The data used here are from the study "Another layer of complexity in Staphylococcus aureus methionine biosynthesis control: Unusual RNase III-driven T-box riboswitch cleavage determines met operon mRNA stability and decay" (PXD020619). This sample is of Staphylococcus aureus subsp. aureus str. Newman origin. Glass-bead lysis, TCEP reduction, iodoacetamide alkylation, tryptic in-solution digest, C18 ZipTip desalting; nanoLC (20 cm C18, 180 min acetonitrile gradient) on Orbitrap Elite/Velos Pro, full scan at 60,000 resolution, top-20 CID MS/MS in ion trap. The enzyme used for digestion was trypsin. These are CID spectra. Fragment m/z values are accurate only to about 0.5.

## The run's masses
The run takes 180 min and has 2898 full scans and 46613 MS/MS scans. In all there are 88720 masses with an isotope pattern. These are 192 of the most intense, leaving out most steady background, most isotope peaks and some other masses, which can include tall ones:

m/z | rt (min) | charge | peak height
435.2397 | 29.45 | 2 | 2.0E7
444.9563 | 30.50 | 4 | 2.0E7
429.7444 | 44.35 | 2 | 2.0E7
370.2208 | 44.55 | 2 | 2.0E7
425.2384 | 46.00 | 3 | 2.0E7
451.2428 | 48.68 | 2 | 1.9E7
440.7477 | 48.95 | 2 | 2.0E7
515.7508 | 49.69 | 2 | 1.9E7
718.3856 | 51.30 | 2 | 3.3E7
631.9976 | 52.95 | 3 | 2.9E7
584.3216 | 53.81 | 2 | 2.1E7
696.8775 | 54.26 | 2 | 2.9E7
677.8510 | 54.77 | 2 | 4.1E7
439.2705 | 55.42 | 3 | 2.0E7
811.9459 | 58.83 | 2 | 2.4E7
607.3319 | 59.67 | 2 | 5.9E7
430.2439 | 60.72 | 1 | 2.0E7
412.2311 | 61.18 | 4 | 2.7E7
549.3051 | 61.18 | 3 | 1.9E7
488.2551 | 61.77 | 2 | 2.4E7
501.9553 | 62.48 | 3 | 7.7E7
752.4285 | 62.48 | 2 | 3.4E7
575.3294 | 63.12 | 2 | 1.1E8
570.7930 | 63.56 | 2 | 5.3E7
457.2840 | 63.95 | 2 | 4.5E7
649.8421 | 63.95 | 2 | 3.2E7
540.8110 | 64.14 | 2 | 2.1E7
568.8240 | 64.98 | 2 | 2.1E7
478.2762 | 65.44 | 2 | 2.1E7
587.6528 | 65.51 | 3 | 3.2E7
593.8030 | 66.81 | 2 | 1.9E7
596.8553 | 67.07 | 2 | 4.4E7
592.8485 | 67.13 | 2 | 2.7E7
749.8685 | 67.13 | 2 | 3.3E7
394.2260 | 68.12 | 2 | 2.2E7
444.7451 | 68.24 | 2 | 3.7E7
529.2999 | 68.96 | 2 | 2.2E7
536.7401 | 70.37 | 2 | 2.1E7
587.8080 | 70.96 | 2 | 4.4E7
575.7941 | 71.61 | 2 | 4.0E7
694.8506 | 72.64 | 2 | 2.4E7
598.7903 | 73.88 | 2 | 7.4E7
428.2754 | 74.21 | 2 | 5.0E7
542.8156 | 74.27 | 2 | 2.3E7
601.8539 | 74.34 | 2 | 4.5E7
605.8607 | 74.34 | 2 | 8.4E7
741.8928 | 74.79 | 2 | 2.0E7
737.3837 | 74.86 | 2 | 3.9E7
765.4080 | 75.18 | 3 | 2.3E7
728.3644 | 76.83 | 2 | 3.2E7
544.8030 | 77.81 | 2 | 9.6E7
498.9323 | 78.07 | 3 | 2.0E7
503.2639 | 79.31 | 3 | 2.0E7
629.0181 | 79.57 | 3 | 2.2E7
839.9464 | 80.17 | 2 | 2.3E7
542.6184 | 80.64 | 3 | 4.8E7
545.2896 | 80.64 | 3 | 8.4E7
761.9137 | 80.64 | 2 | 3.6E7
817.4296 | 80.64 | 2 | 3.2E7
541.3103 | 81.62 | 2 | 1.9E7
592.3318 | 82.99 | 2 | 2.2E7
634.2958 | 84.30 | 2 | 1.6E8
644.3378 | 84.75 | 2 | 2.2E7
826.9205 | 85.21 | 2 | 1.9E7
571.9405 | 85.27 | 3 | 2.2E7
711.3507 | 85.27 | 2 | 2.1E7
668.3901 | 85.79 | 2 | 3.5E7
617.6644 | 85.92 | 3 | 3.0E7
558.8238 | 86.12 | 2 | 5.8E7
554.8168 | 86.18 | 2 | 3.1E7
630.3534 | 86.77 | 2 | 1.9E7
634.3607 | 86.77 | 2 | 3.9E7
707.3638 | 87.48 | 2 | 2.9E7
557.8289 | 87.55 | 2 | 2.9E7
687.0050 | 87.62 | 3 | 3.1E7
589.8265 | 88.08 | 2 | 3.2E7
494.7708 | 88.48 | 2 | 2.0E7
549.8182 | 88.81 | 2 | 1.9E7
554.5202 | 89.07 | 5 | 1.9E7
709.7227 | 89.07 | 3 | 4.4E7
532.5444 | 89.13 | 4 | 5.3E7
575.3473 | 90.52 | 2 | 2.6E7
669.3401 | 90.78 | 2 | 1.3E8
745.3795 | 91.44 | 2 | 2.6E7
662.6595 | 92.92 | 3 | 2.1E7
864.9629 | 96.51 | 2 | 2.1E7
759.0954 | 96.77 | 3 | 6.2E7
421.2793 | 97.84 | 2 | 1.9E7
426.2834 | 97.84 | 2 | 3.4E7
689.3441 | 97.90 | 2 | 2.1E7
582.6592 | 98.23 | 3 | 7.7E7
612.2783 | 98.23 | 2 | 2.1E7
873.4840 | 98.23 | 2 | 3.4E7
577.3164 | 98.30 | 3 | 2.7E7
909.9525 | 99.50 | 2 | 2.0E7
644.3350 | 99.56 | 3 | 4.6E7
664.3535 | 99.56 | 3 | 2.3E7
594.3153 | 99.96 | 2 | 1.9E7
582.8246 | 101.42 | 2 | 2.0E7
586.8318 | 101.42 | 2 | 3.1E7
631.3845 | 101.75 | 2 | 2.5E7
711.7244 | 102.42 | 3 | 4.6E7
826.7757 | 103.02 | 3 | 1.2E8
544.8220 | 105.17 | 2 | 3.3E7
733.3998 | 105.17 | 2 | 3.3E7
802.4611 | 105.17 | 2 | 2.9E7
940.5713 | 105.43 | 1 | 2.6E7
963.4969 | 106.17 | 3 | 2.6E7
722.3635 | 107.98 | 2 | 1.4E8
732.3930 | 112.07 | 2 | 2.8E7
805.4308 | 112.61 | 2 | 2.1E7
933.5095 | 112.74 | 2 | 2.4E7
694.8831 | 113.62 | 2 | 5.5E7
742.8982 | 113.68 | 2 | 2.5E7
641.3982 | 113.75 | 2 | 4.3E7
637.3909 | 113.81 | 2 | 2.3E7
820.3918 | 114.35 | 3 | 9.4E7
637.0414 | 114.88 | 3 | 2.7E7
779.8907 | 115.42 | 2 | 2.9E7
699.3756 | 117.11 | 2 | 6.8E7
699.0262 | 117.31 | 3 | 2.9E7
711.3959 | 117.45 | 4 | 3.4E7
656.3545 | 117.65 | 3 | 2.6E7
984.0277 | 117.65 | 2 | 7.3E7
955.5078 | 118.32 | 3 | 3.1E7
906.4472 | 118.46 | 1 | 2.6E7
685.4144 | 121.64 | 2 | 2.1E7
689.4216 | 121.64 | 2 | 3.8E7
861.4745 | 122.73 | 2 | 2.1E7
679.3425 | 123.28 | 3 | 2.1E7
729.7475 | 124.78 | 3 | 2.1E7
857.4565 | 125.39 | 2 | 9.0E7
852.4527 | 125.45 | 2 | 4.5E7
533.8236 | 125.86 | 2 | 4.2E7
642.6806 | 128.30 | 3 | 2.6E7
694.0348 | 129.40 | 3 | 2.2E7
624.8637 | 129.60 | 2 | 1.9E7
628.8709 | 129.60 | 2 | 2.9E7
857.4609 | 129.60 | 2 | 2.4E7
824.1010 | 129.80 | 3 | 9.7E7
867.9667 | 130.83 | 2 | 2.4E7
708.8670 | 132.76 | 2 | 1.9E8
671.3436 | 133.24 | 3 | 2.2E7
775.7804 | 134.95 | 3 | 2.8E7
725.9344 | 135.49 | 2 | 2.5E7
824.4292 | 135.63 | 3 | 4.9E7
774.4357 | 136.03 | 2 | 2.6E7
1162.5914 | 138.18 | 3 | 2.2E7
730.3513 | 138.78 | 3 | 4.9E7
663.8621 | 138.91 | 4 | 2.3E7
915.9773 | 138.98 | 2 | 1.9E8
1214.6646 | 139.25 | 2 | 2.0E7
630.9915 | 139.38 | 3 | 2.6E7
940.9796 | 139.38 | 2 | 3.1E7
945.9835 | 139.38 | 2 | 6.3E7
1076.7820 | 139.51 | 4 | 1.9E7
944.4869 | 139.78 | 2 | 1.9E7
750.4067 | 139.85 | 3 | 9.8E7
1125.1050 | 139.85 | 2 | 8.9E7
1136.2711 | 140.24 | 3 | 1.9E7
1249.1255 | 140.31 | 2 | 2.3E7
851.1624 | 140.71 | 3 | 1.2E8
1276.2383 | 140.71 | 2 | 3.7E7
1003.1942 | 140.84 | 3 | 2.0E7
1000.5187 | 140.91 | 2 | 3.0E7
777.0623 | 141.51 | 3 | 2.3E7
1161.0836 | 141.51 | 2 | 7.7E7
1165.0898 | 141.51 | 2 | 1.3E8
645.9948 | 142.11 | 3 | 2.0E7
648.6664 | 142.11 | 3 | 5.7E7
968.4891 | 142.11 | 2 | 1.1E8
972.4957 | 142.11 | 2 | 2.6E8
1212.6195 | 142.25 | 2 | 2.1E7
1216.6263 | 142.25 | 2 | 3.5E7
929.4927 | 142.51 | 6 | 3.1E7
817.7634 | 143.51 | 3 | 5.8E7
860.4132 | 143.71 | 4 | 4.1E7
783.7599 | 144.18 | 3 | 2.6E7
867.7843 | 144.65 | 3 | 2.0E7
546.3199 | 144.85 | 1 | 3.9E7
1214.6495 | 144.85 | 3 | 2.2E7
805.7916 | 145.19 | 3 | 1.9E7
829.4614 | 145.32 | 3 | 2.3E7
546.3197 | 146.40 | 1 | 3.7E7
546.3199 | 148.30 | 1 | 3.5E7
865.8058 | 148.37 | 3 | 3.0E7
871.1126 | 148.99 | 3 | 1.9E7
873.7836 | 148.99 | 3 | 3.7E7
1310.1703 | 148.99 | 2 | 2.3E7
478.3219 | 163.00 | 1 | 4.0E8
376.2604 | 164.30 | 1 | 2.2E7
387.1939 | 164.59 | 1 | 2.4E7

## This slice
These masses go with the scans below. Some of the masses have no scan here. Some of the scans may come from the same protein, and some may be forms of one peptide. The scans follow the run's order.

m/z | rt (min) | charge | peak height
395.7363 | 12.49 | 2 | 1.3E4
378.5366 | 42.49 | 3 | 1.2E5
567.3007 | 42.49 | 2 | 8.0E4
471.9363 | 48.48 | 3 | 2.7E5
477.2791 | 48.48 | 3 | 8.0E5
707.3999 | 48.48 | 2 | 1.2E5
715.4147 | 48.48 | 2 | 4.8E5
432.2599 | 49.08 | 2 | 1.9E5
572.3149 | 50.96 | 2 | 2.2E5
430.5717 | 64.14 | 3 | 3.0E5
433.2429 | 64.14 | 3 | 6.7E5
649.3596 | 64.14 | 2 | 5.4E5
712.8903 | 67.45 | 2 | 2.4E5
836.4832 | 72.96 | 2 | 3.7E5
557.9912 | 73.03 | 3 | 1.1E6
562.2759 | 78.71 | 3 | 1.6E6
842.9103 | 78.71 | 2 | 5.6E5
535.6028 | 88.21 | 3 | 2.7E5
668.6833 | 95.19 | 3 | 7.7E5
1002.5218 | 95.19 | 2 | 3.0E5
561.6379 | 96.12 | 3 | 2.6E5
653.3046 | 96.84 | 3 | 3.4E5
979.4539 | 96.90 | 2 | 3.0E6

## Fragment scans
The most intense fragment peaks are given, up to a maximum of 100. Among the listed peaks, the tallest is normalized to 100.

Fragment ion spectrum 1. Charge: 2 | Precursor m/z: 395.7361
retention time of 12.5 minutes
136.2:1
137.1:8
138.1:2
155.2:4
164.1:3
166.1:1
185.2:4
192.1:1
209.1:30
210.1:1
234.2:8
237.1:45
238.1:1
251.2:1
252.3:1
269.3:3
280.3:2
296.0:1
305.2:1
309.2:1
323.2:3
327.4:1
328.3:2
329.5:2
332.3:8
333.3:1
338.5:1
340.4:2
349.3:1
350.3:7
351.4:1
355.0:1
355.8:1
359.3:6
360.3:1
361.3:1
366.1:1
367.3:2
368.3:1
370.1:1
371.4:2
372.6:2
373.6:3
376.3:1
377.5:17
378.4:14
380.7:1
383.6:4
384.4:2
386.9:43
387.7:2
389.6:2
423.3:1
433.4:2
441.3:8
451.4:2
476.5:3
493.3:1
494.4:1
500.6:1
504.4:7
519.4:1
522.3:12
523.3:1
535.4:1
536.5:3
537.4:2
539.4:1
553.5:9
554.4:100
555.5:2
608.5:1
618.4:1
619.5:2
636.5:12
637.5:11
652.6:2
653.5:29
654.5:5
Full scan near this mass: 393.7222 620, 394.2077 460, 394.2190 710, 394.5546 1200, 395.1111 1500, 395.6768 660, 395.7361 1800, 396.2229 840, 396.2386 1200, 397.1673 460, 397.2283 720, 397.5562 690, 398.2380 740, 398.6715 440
Peptide call: HVITANK(+8.01)
Certainty: 99%
Interpreted peaks: 155.2 = y1, 269.3 = y2, 340.4 = y3, 441.3 = y4, 554.4 = y5, 653.5 = y6, 237.1 = b2, 350.3 = b3, 522.3 = b5, 323.2 = y3-NH3, 332.3 = b3-H2O, 433.4 = b4-H2O, 504.4 = b5-H2O, 209.1 = a2, 636.5 = b6 or y6-NH3, 386.9 = precursor-H2O++, 351.4 = b3 iso1, 523.3 = b5 iso1, 555.5 = y5 iso1, 654.5 = y6 iso1

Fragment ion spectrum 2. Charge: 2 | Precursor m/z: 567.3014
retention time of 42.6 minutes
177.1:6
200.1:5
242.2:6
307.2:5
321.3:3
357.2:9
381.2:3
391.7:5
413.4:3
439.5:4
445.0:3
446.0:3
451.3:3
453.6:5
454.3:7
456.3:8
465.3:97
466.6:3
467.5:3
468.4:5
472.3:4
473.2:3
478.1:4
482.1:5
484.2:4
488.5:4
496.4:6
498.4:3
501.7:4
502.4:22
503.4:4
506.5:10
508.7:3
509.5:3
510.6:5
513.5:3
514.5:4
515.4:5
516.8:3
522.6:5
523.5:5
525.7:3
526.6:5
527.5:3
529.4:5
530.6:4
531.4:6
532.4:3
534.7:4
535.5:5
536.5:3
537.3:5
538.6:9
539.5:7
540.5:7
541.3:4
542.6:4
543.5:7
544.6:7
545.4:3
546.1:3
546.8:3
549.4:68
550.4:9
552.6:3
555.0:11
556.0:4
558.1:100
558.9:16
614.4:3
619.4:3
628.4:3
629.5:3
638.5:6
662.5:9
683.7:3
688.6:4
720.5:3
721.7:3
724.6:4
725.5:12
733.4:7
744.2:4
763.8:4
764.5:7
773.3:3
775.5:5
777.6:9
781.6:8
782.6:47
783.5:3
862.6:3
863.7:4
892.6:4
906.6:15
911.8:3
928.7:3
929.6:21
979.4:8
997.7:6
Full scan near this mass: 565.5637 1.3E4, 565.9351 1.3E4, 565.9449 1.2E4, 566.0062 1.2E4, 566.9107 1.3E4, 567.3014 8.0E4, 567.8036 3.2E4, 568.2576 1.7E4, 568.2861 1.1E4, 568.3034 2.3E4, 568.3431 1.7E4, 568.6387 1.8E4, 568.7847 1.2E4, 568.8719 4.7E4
Peptide call: GFFGSK(+8.01)PYSK(+8.01)
Certainty: 99%
Interpreted peaks: 242.2 = y2, 502.4 = y4, 638.5 = y5, 725.5 = y6, 782.6 = y7, 929.6 = y8, 465.3 = y8++, 892.6 = b8, 764.5 = y7-H2O, 456.3 = y8-H2O++, 614.4 = b6-H2O, 381.2 = a4, 558.1 = precursor-H2O++, 503.4 = y4 iso1, 783.5 = y7 iso1

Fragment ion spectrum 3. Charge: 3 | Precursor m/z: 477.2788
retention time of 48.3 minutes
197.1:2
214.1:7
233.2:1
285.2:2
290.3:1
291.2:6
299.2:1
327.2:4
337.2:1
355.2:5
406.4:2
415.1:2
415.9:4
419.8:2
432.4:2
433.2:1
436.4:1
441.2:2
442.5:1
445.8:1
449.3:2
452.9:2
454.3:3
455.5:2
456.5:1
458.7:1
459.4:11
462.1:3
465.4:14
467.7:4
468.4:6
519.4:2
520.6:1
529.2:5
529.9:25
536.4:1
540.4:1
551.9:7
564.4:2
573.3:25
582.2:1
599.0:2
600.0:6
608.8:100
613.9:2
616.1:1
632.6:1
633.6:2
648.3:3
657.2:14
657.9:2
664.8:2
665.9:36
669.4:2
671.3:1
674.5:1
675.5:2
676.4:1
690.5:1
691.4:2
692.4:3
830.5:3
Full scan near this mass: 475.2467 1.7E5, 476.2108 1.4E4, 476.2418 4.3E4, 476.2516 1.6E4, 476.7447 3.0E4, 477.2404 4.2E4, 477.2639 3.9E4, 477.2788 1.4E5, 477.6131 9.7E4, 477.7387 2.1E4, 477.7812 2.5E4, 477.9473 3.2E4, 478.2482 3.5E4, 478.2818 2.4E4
Peptide call: VNASVEPTLIDK(+8.01)K(+8.01)
Certainty: 99%
Interpreted peaks: 291.2 = y2, 830.5 = y7, 415.9 = y7++, 529.9 = y9++, 573.3 = y10++, 608.8 = y11++, 665.9 = y12++, 214.1 = b2, 285.2 = b3, 355.2 = b4-NH3, 657.2 = y12-H2O++ or y12-NH3++

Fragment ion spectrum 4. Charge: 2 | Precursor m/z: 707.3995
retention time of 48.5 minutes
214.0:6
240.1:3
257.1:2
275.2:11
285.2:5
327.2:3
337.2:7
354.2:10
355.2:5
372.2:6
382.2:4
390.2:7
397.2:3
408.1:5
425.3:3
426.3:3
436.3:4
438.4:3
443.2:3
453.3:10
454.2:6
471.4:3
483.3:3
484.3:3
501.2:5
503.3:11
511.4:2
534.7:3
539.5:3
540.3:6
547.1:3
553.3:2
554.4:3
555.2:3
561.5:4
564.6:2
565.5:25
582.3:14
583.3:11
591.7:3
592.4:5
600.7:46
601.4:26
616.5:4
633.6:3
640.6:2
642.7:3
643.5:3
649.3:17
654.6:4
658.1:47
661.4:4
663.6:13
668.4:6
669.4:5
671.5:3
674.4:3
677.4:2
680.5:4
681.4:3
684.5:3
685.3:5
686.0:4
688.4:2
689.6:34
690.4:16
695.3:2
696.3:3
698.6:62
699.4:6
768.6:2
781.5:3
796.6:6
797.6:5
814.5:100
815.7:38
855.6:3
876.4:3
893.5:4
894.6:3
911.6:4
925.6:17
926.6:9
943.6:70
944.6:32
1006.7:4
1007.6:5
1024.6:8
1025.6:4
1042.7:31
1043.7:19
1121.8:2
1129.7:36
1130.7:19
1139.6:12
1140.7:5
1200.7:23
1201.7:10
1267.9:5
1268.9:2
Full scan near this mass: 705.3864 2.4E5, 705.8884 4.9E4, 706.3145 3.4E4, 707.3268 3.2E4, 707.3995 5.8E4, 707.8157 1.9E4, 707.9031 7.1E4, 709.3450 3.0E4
Relative to scan 3, the neutral mass is about 16.03 Da lighter. Shared peaks include that scan's b3. Shifted by that mass, divided by the ion's charge: that scan's y2 to 275.2, y7 to 814.5, y10++ to 565.5, y11++ to 600.7, y12++ to 658.1.
Peptide call: VNASVEPTLIDKK
Certainty: 99%
Interpreted peaks: 275.2 = y2, 390.2 = y3, 503.3 = y4, 616.5 = y5, 814.5 = y7, 943.6 = y8, 1042.7 = y9, 1129.7 = y10, 565.5 = y10++, 1200.7 = y11, 600.7 = y11++, 658.1 = y12++, 285.2 = b3, 372.2 = b4, 471.4 = b5, 911.6 = b9, 1024.6 = b10, 1139.6 = b11, 1267.9 = b12, 796.6 = y7-H2O, 925.6 = y8-H2O, 354.2 = b4-H2O, 453.3 = b5-H2O, 582.3 = b6-H2O, 893.5 = b9-H2O, 1007.6 = b10-NH3, 443.2 = a5, 698.6 = precursor-H2O++, 815.7 = y7 iso1, 944.6 = y8 iso1, 1043.7 = y9 iso1, 1130.7 = y10 iso1, 1140.7 = b11 iso1, 1201.7 = y11 iso1, 1268.9 = b12 iso1

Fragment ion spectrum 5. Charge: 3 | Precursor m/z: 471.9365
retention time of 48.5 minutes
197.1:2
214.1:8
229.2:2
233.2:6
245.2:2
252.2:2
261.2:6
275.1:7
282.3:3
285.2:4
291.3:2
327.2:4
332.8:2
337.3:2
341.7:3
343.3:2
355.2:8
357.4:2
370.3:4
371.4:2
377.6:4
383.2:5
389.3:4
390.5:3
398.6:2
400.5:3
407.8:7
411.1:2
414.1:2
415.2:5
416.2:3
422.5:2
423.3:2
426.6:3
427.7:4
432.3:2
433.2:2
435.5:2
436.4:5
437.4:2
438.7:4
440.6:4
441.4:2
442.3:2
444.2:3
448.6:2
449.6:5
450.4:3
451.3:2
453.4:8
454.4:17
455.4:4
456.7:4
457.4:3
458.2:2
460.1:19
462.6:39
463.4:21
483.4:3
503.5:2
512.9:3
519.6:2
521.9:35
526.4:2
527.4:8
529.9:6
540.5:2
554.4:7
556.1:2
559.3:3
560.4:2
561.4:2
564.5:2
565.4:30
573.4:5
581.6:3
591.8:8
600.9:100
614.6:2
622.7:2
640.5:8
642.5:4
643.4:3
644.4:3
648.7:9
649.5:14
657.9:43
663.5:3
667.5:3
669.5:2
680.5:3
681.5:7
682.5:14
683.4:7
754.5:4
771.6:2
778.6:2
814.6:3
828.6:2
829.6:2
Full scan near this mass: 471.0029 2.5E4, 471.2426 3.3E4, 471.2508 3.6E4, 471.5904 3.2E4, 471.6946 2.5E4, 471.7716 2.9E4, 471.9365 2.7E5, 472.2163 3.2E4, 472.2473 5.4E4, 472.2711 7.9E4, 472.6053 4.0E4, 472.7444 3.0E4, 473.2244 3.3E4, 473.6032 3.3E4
Same neutral mass as scan 4, at another charge and at about the same time. Shared peaks include that scan's b3, y10++, y11++ and y12++.
Peptide call: VNASVEPTLIDKK
Certainty: 99%
Interpreted peaks: 521.9 = y9++, 565.4 = y10++, 600.9 = y11++, 657.9 = y12++, 214.1 = b2, 285.2 = b3, 591.8 = y11-H2O++, 453.4 = b5-H2O

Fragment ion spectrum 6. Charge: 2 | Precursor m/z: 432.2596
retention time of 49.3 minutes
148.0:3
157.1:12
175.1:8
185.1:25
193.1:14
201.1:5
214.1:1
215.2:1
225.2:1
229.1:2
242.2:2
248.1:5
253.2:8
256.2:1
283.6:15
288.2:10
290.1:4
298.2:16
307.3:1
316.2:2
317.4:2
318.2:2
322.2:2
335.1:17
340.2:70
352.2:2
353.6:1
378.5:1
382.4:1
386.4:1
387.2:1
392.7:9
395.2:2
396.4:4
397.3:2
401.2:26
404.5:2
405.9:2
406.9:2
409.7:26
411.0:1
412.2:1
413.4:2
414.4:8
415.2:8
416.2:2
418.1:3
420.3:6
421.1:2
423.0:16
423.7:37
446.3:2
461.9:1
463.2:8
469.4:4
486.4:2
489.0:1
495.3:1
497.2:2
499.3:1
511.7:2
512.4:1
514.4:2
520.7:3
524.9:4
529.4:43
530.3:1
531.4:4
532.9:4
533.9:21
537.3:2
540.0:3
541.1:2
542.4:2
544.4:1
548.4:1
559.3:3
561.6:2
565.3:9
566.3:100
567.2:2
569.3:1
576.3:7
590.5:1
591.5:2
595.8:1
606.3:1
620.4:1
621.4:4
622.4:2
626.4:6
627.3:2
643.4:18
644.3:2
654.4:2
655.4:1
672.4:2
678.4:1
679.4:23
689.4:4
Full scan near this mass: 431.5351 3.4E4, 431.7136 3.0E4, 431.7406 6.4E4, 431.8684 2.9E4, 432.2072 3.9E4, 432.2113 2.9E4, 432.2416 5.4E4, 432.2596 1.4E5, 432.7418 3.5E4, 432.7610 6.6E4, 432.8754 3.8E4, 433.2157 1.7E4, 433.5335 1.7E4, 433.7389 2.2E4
Peptide call: AILPFHR(+10.01)
Certainty: 98%
Interpreted peaks: 469.4 = y3, 566.3 = y4, 283.6 = y4++, 298.2 = b3, 157.1 = a2, 185.1 = y1 or b2, 340.2 = y5++ or b6++, 679.4 = y5 or b6, 567.2 = y4 iso1

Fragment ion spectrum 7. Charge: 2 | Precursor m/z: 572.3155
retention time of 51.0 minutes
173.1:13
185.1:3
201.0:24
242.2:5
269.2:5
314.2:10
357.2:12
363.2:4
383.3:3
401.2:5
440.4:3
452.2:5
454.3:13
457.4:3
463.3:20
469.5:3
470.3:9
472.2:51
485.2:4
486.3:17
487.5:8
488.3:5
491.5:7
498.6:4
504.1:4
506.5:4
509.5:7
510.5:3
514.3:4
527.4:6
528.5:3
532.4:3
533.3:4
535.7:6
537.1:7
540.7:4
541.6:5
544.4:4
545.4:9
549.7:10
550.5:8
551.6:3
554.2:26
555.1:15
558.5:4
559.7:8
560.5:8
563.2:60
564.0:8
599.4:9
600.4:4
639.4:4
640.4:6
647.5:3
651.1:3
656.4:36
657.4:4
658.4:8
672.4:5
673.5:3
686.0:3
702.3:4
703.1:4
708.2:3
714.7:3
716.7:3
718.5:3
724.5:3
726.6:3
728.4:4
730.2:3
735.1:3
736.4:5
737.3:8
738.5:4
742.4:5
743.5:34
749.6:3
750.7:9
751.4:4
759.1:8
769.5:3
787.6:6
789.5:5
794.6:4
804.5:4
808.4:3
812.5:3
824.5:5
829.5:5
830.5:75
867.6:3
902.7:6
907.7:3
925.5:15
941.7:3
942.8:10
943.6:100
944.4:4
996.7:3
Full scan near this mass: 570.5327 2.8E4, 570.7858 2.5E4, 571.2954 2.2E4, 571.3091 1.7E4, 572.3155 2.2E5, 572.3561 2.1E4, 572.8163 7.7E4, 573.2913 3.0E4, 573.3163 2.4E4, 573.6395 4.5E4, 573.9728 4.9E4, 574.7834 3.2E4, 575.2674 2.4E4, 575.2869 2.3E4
Peptide call: TVISSGLETAR(+10.01)
Certainty: 99%
Interpreted peaks: 357.2 = y3, 486.3 = y4, 599.4 = y5, 656.4 = y6, 743.5 = y7, 830.5 = y8, 943.6 = y9, 472.2 = y9++, 314.2 = b3, 401.2 = b4, 545.4 = b6, 658.4 = b7, 787.6 = b8, 639.4 = y6-NH3, 812.5 = y8-H2O, 925.5 = y9-H2O, 463.3 = y9-H2O++, 383.3 = b4-H2O, 470.3 = b5-H2O, 527.4 = b6-H2O, 640.4 = b7-H2O, 769.5 = b8-H2O, 173.1 = a2, 563.2 = precursor-H2O++, 600.4 = y5 iso1, 657.4 = y6 iso1

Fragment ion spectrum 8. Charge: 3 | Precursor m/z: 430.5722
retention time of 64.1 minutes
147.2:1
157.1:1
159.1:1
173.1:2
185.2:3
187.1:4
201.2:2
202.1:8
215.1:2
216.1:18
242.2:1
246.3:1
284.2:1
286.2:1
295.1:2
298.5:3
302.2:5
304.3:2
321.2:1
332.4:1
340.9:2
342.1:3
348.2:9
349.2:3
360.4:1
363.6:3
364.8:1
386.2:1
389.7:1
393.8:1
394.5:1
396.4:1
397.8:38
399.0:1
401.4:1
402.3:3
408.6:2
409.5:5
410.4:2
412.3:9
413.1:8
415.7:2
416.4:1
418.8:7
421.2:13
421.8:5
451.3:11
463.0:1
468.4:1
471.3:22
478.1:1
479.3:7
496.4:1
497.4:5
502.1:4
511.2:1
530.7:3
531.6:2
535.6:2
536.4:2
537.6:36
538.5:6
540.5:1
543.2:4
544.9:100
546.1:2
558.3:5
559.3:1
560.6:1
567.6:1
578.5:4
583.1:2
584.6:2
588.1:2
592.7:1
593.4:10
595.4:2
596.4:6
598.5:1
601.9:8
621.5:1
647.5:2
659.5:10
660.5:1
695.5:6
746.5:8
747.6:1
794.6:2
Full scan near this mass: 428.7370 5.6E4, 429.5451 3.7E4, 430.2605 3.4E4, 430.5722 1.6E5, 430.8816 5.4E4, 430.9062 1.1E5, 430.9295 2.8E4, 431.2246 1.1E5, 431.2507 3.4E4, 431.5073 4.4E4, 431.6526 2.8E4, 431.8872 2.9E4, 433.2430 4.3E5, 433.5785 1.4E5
Peptide call: SNFFVVVNHVK
Certainty: 99%
Interpreted peaks: 497.4 = y4, 596.4 = y5, 695.5 = y6, 471.3 = y8++, 544.9 = y9++, 601.9 = y10++, 202.1 = b2, 185.2 = b2-NH3

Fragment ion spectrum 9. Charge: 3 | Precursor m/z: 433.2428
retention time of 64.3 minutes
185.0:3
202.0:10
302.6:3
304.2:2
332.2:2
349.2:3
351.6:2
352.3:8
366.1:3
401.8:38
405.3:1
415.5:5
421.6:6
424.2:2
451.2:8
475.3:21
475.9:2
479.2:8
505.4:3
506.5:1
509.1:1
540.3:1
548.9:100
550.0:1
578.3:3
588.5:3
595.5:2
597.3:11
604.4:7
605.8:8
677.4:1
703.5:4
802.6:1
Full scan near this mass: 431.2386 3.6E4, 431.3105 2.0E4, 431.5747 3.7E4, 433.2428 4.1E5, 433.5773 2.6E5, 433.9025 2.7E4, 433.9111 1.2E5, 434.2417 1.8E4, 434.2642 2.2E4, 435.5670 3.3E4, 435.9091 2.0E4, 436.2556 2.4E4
Compared with scan 8, this peptide measures about 8.01 Da heavier. The peaks in common include scan 8's b2. Shifted by that mass, divided by the ion's charge: that scan's y4 to 505.4, y5 to 604.4, y6 to 703.5, y8++ to 475.3, y9++ to 548.9.
Peptide call: SNFFVVVNHVK(+8.01)
Certainty: 99%
Interpreted peaks: 505.4 = y4, 604.4 = y5, 302.6 = y5++, 703.5 = y6, 352.3 = y6++, 802.6 = y7, 401.8 = y7++, 475.3 = y8++, 548.9 = y9++, 605.8 = y10++, 202.0 = b2, 349.2 = b3, 185.0 = b2-NH3, 479.2 = b4-NH3, 578.3 = b5-NH3, 597.3 = y10-NH3++ or y10-H2O++, 506.5 = y4 iso1

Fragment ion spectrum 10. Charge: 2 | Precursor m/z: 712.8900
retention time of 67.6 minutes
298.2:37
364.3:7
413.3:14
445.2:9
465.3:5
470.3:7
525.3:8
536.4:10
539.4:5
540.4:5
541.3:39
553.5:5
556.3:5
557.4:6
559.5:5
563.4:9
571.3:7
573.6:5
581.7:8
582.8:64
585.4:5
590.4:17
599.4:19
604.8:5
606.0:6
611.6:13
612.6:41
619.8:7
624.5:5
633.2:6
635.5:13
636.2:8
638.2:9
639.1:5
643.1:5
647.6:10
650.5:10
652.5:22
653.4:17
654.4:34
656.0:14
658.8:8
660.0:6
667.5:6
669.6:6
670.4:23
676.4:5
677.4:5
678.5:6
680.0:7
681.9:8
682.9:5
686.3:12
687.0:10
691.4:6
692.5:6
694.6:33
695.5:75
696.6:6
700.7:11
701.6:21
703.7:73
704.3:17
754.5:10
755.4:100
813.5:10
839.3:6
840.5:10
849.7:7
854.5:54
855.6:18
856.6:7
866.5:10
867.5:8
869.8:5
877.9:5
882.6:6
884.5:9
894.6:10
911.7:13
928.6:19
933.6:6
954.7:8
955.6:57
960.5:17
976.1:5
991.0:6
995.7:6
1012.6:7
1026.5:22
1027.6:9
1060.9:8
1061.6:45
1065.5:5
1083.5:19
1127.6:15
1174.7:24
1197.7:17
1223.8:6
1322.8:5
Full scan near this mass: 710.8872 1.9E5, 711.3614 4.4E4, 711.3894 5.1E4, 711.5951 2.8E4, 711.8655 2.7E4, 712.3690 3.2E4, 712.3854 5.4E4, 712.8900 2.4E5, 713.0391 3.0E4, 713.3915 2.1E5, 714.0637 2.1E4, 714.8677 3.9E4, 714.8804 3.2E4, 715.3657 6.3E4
Peptide call: INNQTVTLQDLR(+10.01)
Certainty: 99%
Interpreted peaks: 298.2 = y2, 413.3 = y3, 541.3 = y4, 654.4 = y5, 755.4 = y6, 854.5 = y7, 955.6 = y8, 1083.5 = y9, 1197.7 = y10, 599.4 = y10++, 470.3 = b4, 571.3 = b5, 670.4 = b6, 884.5 = b8, 1012.6 = b9, 1127.6 = b10, 647.6 = y11-H2O++, 866.5 = b8-H2O, 703.7 = precursor-H2O++, 855.6 = y7 iso1

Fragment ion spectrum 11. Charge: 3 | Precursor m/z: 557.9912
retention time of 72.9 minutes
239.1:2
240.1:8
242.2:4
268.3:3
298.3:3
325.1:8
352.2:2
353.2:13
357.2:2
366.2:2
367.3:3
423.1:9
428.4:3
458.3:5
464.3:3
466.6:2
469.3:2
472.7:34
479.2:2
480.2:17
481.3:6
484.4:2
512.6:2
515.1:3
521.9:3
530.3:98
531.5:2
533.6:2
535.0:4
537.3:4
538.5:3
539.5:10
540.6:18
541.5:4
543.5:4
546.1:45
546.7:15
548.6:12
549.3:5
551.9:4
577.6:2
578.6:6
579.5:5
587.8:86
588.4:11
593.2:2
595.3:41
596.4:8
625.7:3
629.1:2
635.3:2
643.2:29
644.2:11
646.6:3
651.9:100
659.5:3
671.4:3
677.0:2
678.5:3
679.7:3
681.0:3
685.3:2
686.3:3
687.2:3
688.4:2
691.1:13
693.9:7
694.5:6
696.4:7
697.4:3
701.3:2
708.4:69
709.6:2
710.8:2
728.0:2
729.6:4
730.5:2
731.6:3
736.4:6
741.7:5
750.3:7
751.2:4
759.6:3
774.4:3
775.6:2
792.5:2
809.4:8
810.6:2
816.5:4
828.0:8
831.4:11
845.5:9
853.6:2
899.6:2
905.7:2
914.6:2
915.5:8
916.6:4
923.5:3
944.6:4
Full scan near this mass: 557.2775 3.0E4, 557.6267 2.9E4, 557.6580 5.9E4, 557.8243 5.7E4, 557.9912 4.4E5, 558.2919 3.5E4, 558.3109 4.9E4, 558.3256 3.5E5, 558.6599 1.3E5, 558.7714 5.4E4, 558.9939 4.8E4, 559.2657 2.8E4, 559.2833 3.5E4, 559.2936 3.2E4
Peptide call: QQIQDTLNK(+8.01)DIVIK(+8.01)
Certainty: 99%
Interpreted peaks: 268.3 = y2, 367.3 = y3, 595.3 = y5, 845.5 = y7, 423.1 = y7++, 530.3 = y9++, 587.8 = y10++, 651.9 = y11++, 708.4 = y12++, 472.7 = y12+++, 539.5 = b9++, 240.1 = b2-NH3, 353.2 = b3-NH3, 809.4 = b7-H2O, 480.2 = y4 or b4-H2O, 596.4 = y5 iso1, 810.6 = b7-H2O iso1

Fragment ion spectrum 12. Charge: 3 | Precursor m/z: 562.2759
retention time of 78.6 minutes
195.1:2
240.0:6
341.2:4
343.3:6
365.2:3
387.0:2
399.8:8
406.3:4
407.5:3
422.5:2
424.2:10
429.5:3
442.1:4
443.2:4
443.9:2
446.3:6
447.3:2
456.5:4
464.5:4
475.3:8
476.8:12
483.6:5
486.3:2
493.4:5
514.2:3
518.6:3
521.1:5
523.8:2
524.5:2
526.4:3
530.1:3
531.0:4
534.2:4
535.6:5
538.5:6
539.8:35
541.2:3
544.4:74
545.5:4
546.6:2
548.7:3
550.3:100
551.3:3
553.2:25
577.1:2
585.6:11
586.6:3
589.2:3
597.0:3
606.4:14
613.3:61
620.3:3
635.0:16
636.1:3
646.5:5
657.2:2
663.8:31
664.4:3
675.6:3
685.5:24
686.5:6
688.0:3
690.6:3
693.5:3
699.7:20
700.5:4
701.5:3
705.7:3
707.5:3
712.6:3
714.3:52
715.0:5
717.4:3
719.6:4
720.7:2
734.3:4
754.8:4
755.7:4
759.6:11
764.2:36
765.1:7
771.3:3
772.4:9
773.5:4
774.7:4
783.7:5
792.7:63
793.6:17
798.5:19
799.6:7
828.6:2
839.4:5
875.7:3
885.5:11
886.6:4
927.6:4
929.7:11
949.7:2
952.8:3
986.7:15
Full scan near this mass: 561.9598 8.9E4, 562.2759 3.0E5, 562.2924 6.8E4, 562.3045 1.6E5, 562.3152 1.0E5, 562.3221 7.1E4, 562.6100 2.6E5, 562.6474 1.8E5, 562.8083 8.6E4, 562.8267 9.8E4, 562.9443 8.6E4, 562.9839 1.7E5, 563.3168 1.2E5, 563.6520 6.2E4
Peptide call: EQTTFEEALDEAK(+8.01)R(+10.01)
Certainty: 99%
Interpreted peaks: 475.3 = y8++, 539.8 = y9++, 613.3 = y10++, 663.8 = y11++, 714.3 = y12++, 476.8 = y12+++, 424.2 = b7-H2O++

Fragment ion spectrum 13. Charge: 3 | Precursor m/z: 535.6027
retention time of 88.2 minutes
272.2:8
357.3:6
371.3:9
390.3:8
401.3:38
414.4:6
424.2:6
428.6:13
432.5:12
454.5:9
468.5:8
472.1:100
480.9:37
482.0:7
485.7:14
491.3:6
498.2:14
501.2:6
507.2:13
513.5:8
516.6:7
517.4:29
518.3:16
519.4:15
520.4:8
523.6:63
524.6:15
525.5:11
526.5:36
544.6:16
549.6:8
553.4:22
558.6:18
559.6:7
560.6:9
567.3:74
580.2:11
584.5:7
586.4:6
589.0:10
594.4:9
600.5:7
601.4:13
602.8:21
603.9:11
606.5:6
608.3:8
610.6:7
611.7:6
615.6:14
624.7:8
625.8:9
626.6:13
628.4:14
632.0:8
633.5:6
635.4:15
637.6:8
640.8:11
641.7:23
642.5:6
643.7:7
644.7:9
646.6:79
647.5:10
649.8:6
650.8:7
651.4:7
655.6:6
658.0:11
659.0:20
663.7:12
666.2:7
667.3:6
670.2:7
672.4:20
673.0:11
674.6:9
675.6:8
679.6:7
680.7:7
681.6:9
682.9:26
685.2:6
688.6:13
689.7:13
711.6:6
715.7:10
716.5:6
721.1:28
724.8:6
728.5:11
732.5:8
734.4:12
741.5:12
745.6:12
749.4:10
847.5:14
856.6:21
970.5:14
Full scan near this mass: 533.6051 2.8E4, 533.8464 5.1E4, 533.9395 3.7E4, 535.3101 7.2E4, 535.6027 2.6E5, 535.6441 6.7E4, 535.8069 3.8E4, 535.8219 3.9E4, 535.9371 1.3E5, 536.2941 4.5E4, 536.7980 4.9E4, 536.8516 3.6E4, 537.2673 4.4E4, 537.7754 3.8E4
Peptide call: YHLTLLDNYAESR(+10.01)
Certainty: 99%
Interpreted peaks: 272.2 = y2, 401.3 = y3, 472.1 = y4, 635.4 = y5, 749.4 = y6, 414.4 = b3, 628.4 = b5, 741.5 = b6, 371.3 = b6++, 970.5 = b8, 567.3 = b9++, 602.8 = b10++

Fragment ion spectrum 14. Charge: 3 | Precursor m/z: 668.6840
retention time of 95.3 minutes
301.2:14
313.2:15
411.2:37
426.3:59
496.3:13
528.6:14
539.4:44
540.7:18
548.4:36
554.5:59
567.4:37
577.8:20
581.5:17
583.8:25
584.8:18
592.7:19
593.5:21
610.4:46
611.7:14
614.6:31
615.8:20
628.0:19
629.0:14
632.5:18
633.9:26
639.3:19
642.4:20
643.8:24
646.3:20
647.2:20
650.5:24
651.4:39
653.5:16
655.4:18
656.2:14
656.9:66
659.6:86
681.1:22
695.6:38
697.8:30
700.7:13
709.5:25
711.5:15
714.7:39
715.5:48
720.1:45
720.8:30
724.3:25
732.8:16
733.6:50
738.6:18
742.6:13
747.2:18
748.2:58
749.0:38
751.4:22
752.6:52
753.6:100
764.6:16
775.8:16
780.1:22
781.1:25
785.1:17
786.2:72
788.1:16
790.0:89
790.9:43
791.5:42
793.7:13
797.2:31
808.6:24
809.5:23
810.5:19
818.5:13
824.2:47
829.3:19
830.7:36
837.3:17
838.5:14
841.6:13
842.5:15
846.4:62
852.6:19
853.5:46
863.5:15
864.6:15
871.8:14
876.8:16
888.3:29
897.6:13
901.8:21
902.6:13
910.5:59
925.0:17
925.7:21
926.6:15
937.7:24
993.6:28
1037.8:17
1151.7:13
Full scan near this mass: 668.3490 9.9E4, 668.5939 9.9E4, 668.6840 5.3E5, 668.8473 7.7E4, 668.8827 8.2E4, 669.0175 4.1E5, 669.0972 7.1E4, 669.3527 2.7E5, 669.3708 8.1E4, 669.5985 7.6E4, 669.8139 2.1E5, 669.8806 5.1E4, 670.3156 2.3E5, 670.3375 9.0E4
Peptide call: K(+8.01)QELEDLESADQALLQR(+10.01)
Certainty: 99%
Interpreted peaks: 313.2 = y2, 426.3 = y3, 539.4 = y4, 610.4 = y5, 738.6 = y6, 853.5 = y7, 751.4 = b6, 993.6 = b8, 540.7 = b9++, 1151.7 = b10, 633.9 = b11++, 697.8 = b12++, 733.6 = b13++, 790.0 = b14++, 910.5 = b16++, 846.4 = b15++ or b7-H2O

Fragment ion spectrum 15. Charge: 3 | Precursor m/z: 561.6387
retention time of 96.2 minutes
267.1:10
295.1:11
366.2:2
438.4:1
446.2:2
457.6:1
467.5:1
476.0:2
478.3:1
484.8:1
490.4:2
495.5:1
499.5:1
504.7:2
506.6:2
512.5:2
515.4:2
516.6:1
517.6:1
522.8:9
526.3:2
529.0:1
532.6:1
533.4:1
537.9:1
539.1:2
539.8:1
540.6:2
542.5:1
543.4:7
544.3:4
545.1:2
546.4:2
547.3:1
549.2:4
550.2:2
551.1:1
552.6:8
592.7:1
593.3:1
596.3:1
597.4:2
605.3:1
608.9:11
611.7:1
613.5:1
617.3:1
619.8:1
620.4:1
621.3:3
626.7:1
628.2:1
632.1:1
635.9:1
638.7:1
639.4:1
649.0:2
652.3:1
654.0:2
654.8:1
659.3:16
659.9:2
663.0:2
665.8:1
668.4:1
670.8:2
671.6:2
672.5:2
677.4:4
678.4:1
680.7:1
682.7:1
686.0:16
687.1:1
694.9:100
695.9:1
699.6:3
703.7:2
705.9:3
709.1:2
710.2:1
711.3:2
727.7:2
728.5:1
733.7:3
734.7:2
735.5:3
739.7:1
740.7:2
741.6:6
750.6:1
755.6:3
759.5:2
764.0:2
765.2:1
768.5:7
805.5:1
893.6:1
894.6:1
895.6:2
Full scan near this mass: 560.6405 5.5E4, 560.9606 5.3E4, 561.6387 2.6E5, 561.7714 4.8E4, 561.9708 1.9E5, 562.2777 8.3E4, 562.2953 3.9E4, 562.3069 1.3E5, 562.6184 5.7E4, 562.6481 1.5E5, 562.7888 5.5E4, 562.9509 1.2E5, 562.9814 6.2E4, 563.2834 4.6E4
Peptide call: FFATGDPTHITNIIK(+8.01)
Certainty: 99%
Interpreted peaks: 522.8 = y9++, 608.9 = y11++, 659.3 = y12++, 694.9 = y13++, 768.5 = y14++, 295.1 = b2, 686.0 = y13-H2O++, 621.3 = b6-H2O, 267.1 = a2

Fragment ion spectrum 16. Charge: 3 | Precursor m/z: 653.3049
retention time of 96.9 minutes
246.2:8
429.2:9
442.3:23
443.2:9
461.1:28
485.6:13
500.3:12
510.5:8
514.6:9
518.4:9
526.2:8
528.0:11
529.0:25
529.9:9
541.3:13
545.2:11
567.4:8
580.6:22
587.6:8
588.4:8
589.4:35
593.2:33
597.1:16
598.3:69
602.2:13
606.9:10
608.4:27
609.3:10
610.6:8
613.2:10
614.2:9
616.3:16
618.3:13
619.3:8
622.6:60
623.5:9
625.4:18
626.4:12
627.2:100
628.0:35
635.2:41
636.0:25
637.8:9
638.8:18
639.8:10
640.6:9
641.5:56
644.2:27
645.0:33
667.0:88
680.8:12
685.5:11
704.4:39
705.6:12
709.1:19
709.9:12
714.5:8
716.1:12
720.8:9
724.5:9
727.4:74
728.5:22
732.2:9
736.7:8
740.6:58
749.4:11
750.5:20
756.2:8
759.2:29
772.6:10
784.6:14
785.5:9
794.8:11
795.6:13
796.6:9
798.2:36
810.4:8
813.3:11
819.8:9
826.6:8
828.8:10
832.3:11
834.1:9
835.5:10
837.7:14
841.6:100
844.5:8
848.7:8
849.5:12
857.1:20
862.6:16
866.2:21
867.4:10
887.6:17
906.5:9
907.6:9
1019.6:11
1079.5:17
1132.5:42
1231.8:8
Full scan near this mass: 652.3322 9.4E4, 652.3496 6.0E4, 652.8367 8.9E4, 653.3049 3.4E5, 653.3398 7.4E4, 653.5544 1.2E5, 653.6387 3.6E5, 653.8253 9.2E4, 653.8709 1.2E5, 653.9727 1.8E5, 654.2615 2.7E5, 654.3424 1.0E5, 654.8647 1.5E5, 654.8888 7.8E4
Peptide call: LGFAEADPTDDVEGVDAAR(+10.01)
Certainty: 99%
Interpreted peaks: 442.3 = y4, 541.3 = y5, 598.3 = y6, 727.4 = y7, 826.6 = y8, 529.0 = y10++, 685.5 = y13++, 720.8 = y14++, 518.4 = b5, 589.4 = b6, 704.4 = b7, 1132.5 = b11, 616.3 = b12++, 680.8 = b13++, 759.2 = b15++, 887.6 = b18++, 500.3 = b5-H2O or b10-H2O++, 443.2 = y4 iso1, 705.6 = b7 iso1, 728.5 = y7 iso1

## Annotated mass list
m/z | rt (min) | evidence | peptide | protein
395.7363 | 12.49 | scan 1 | HVITANK(+8.01) | metL
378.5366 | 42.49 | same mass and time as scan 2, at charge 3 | GFFGSK(+8.01)PYSK(+8.01) | ung
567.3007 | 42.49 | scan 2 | GFFGSK(+8.01)PYSK(+8.01) | ung
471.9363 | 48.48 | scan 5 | VNASVEPTLIDKK | metL
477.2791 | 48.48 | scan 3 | VNASVEPTLIDK(+8.01)K(+8.01) | metL
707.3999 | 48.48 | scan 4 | VNASVEPTLIDKK | metL
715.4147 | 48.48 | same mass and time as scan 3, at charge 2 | VNASVEPTLIDK(+8.01)K(+8.01) | metL
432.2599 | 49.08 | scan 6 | AILPFHR(+10.01) | metL
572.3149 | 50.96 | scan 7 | TVISSGLETAR(+10.01) | murI
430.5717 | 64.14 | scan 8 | SNFFVVVNHVK | metL
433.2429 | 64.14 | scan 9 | SNFFVVVNHVK(+8.01) | metL
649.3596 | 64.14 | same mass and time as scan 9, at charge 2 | SNFFVVVNHVK(+8.01) | metL
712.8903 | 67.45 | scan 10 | INNQTVTLQDLR(+10.01) | recN
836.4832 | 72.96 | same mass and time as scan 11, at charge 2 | QQIQDTLNK(+8.01)DIVIK(+8.01) | metL
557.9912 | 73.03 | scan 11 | QQIQDTLNK(+8.01)DIVIK(+8.01) | metL
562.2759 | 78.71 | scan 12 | EQTTFEEALDEAK(+8.01)R(+10.01) | metL
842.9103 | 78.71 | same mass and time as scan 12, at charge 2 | EQTTFEEALDEAK(+8.01)R(+10.01) | metL
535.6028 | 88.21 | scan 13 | YHLTLLDNYAESR(+10.01) | recN
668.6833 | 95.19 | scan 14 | K(+8.01)QELEDLESADQALLQR(+10.01) | recN
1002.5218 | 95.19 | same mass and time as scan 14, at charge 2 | K(+8.01)QELEDLESADQALLQR(+10.01) | recN
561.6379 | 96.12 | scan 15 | FFATGDPTHITNIIK(+8.01) | murI
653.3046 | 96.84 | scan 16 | LGFAEADPTDDVEGVDAAR(+10.01) | metL
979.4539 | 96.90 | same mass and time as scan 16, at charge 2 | LGFAEADPTDDVEGVDAAR(+10.01) | metL

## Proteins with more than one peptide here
- Scans 1, 3, 4, 5, 6, 8, 9, 11, 12 and 16: 7 peptides of Homoserine dehydrogenase (metL, A0A0H3K8E1). These scans cover residues 27-40, 99-105, 172-204, 259-271, 355-365 and 377-383 of its 426 residues.
- Scans 7 and 15: 2 peptides of Glutamate racemase (murI, A6QG53). These scans cover residues 203-213 and 236-250 of its 266 residues.
- Scans 10, 13 and 14: 3 peptides of DNA repair protein RecN (recN, A0A0H3KCW4). These scans cover residues 108-119, 142-154 and 173-189 of its 559 residues.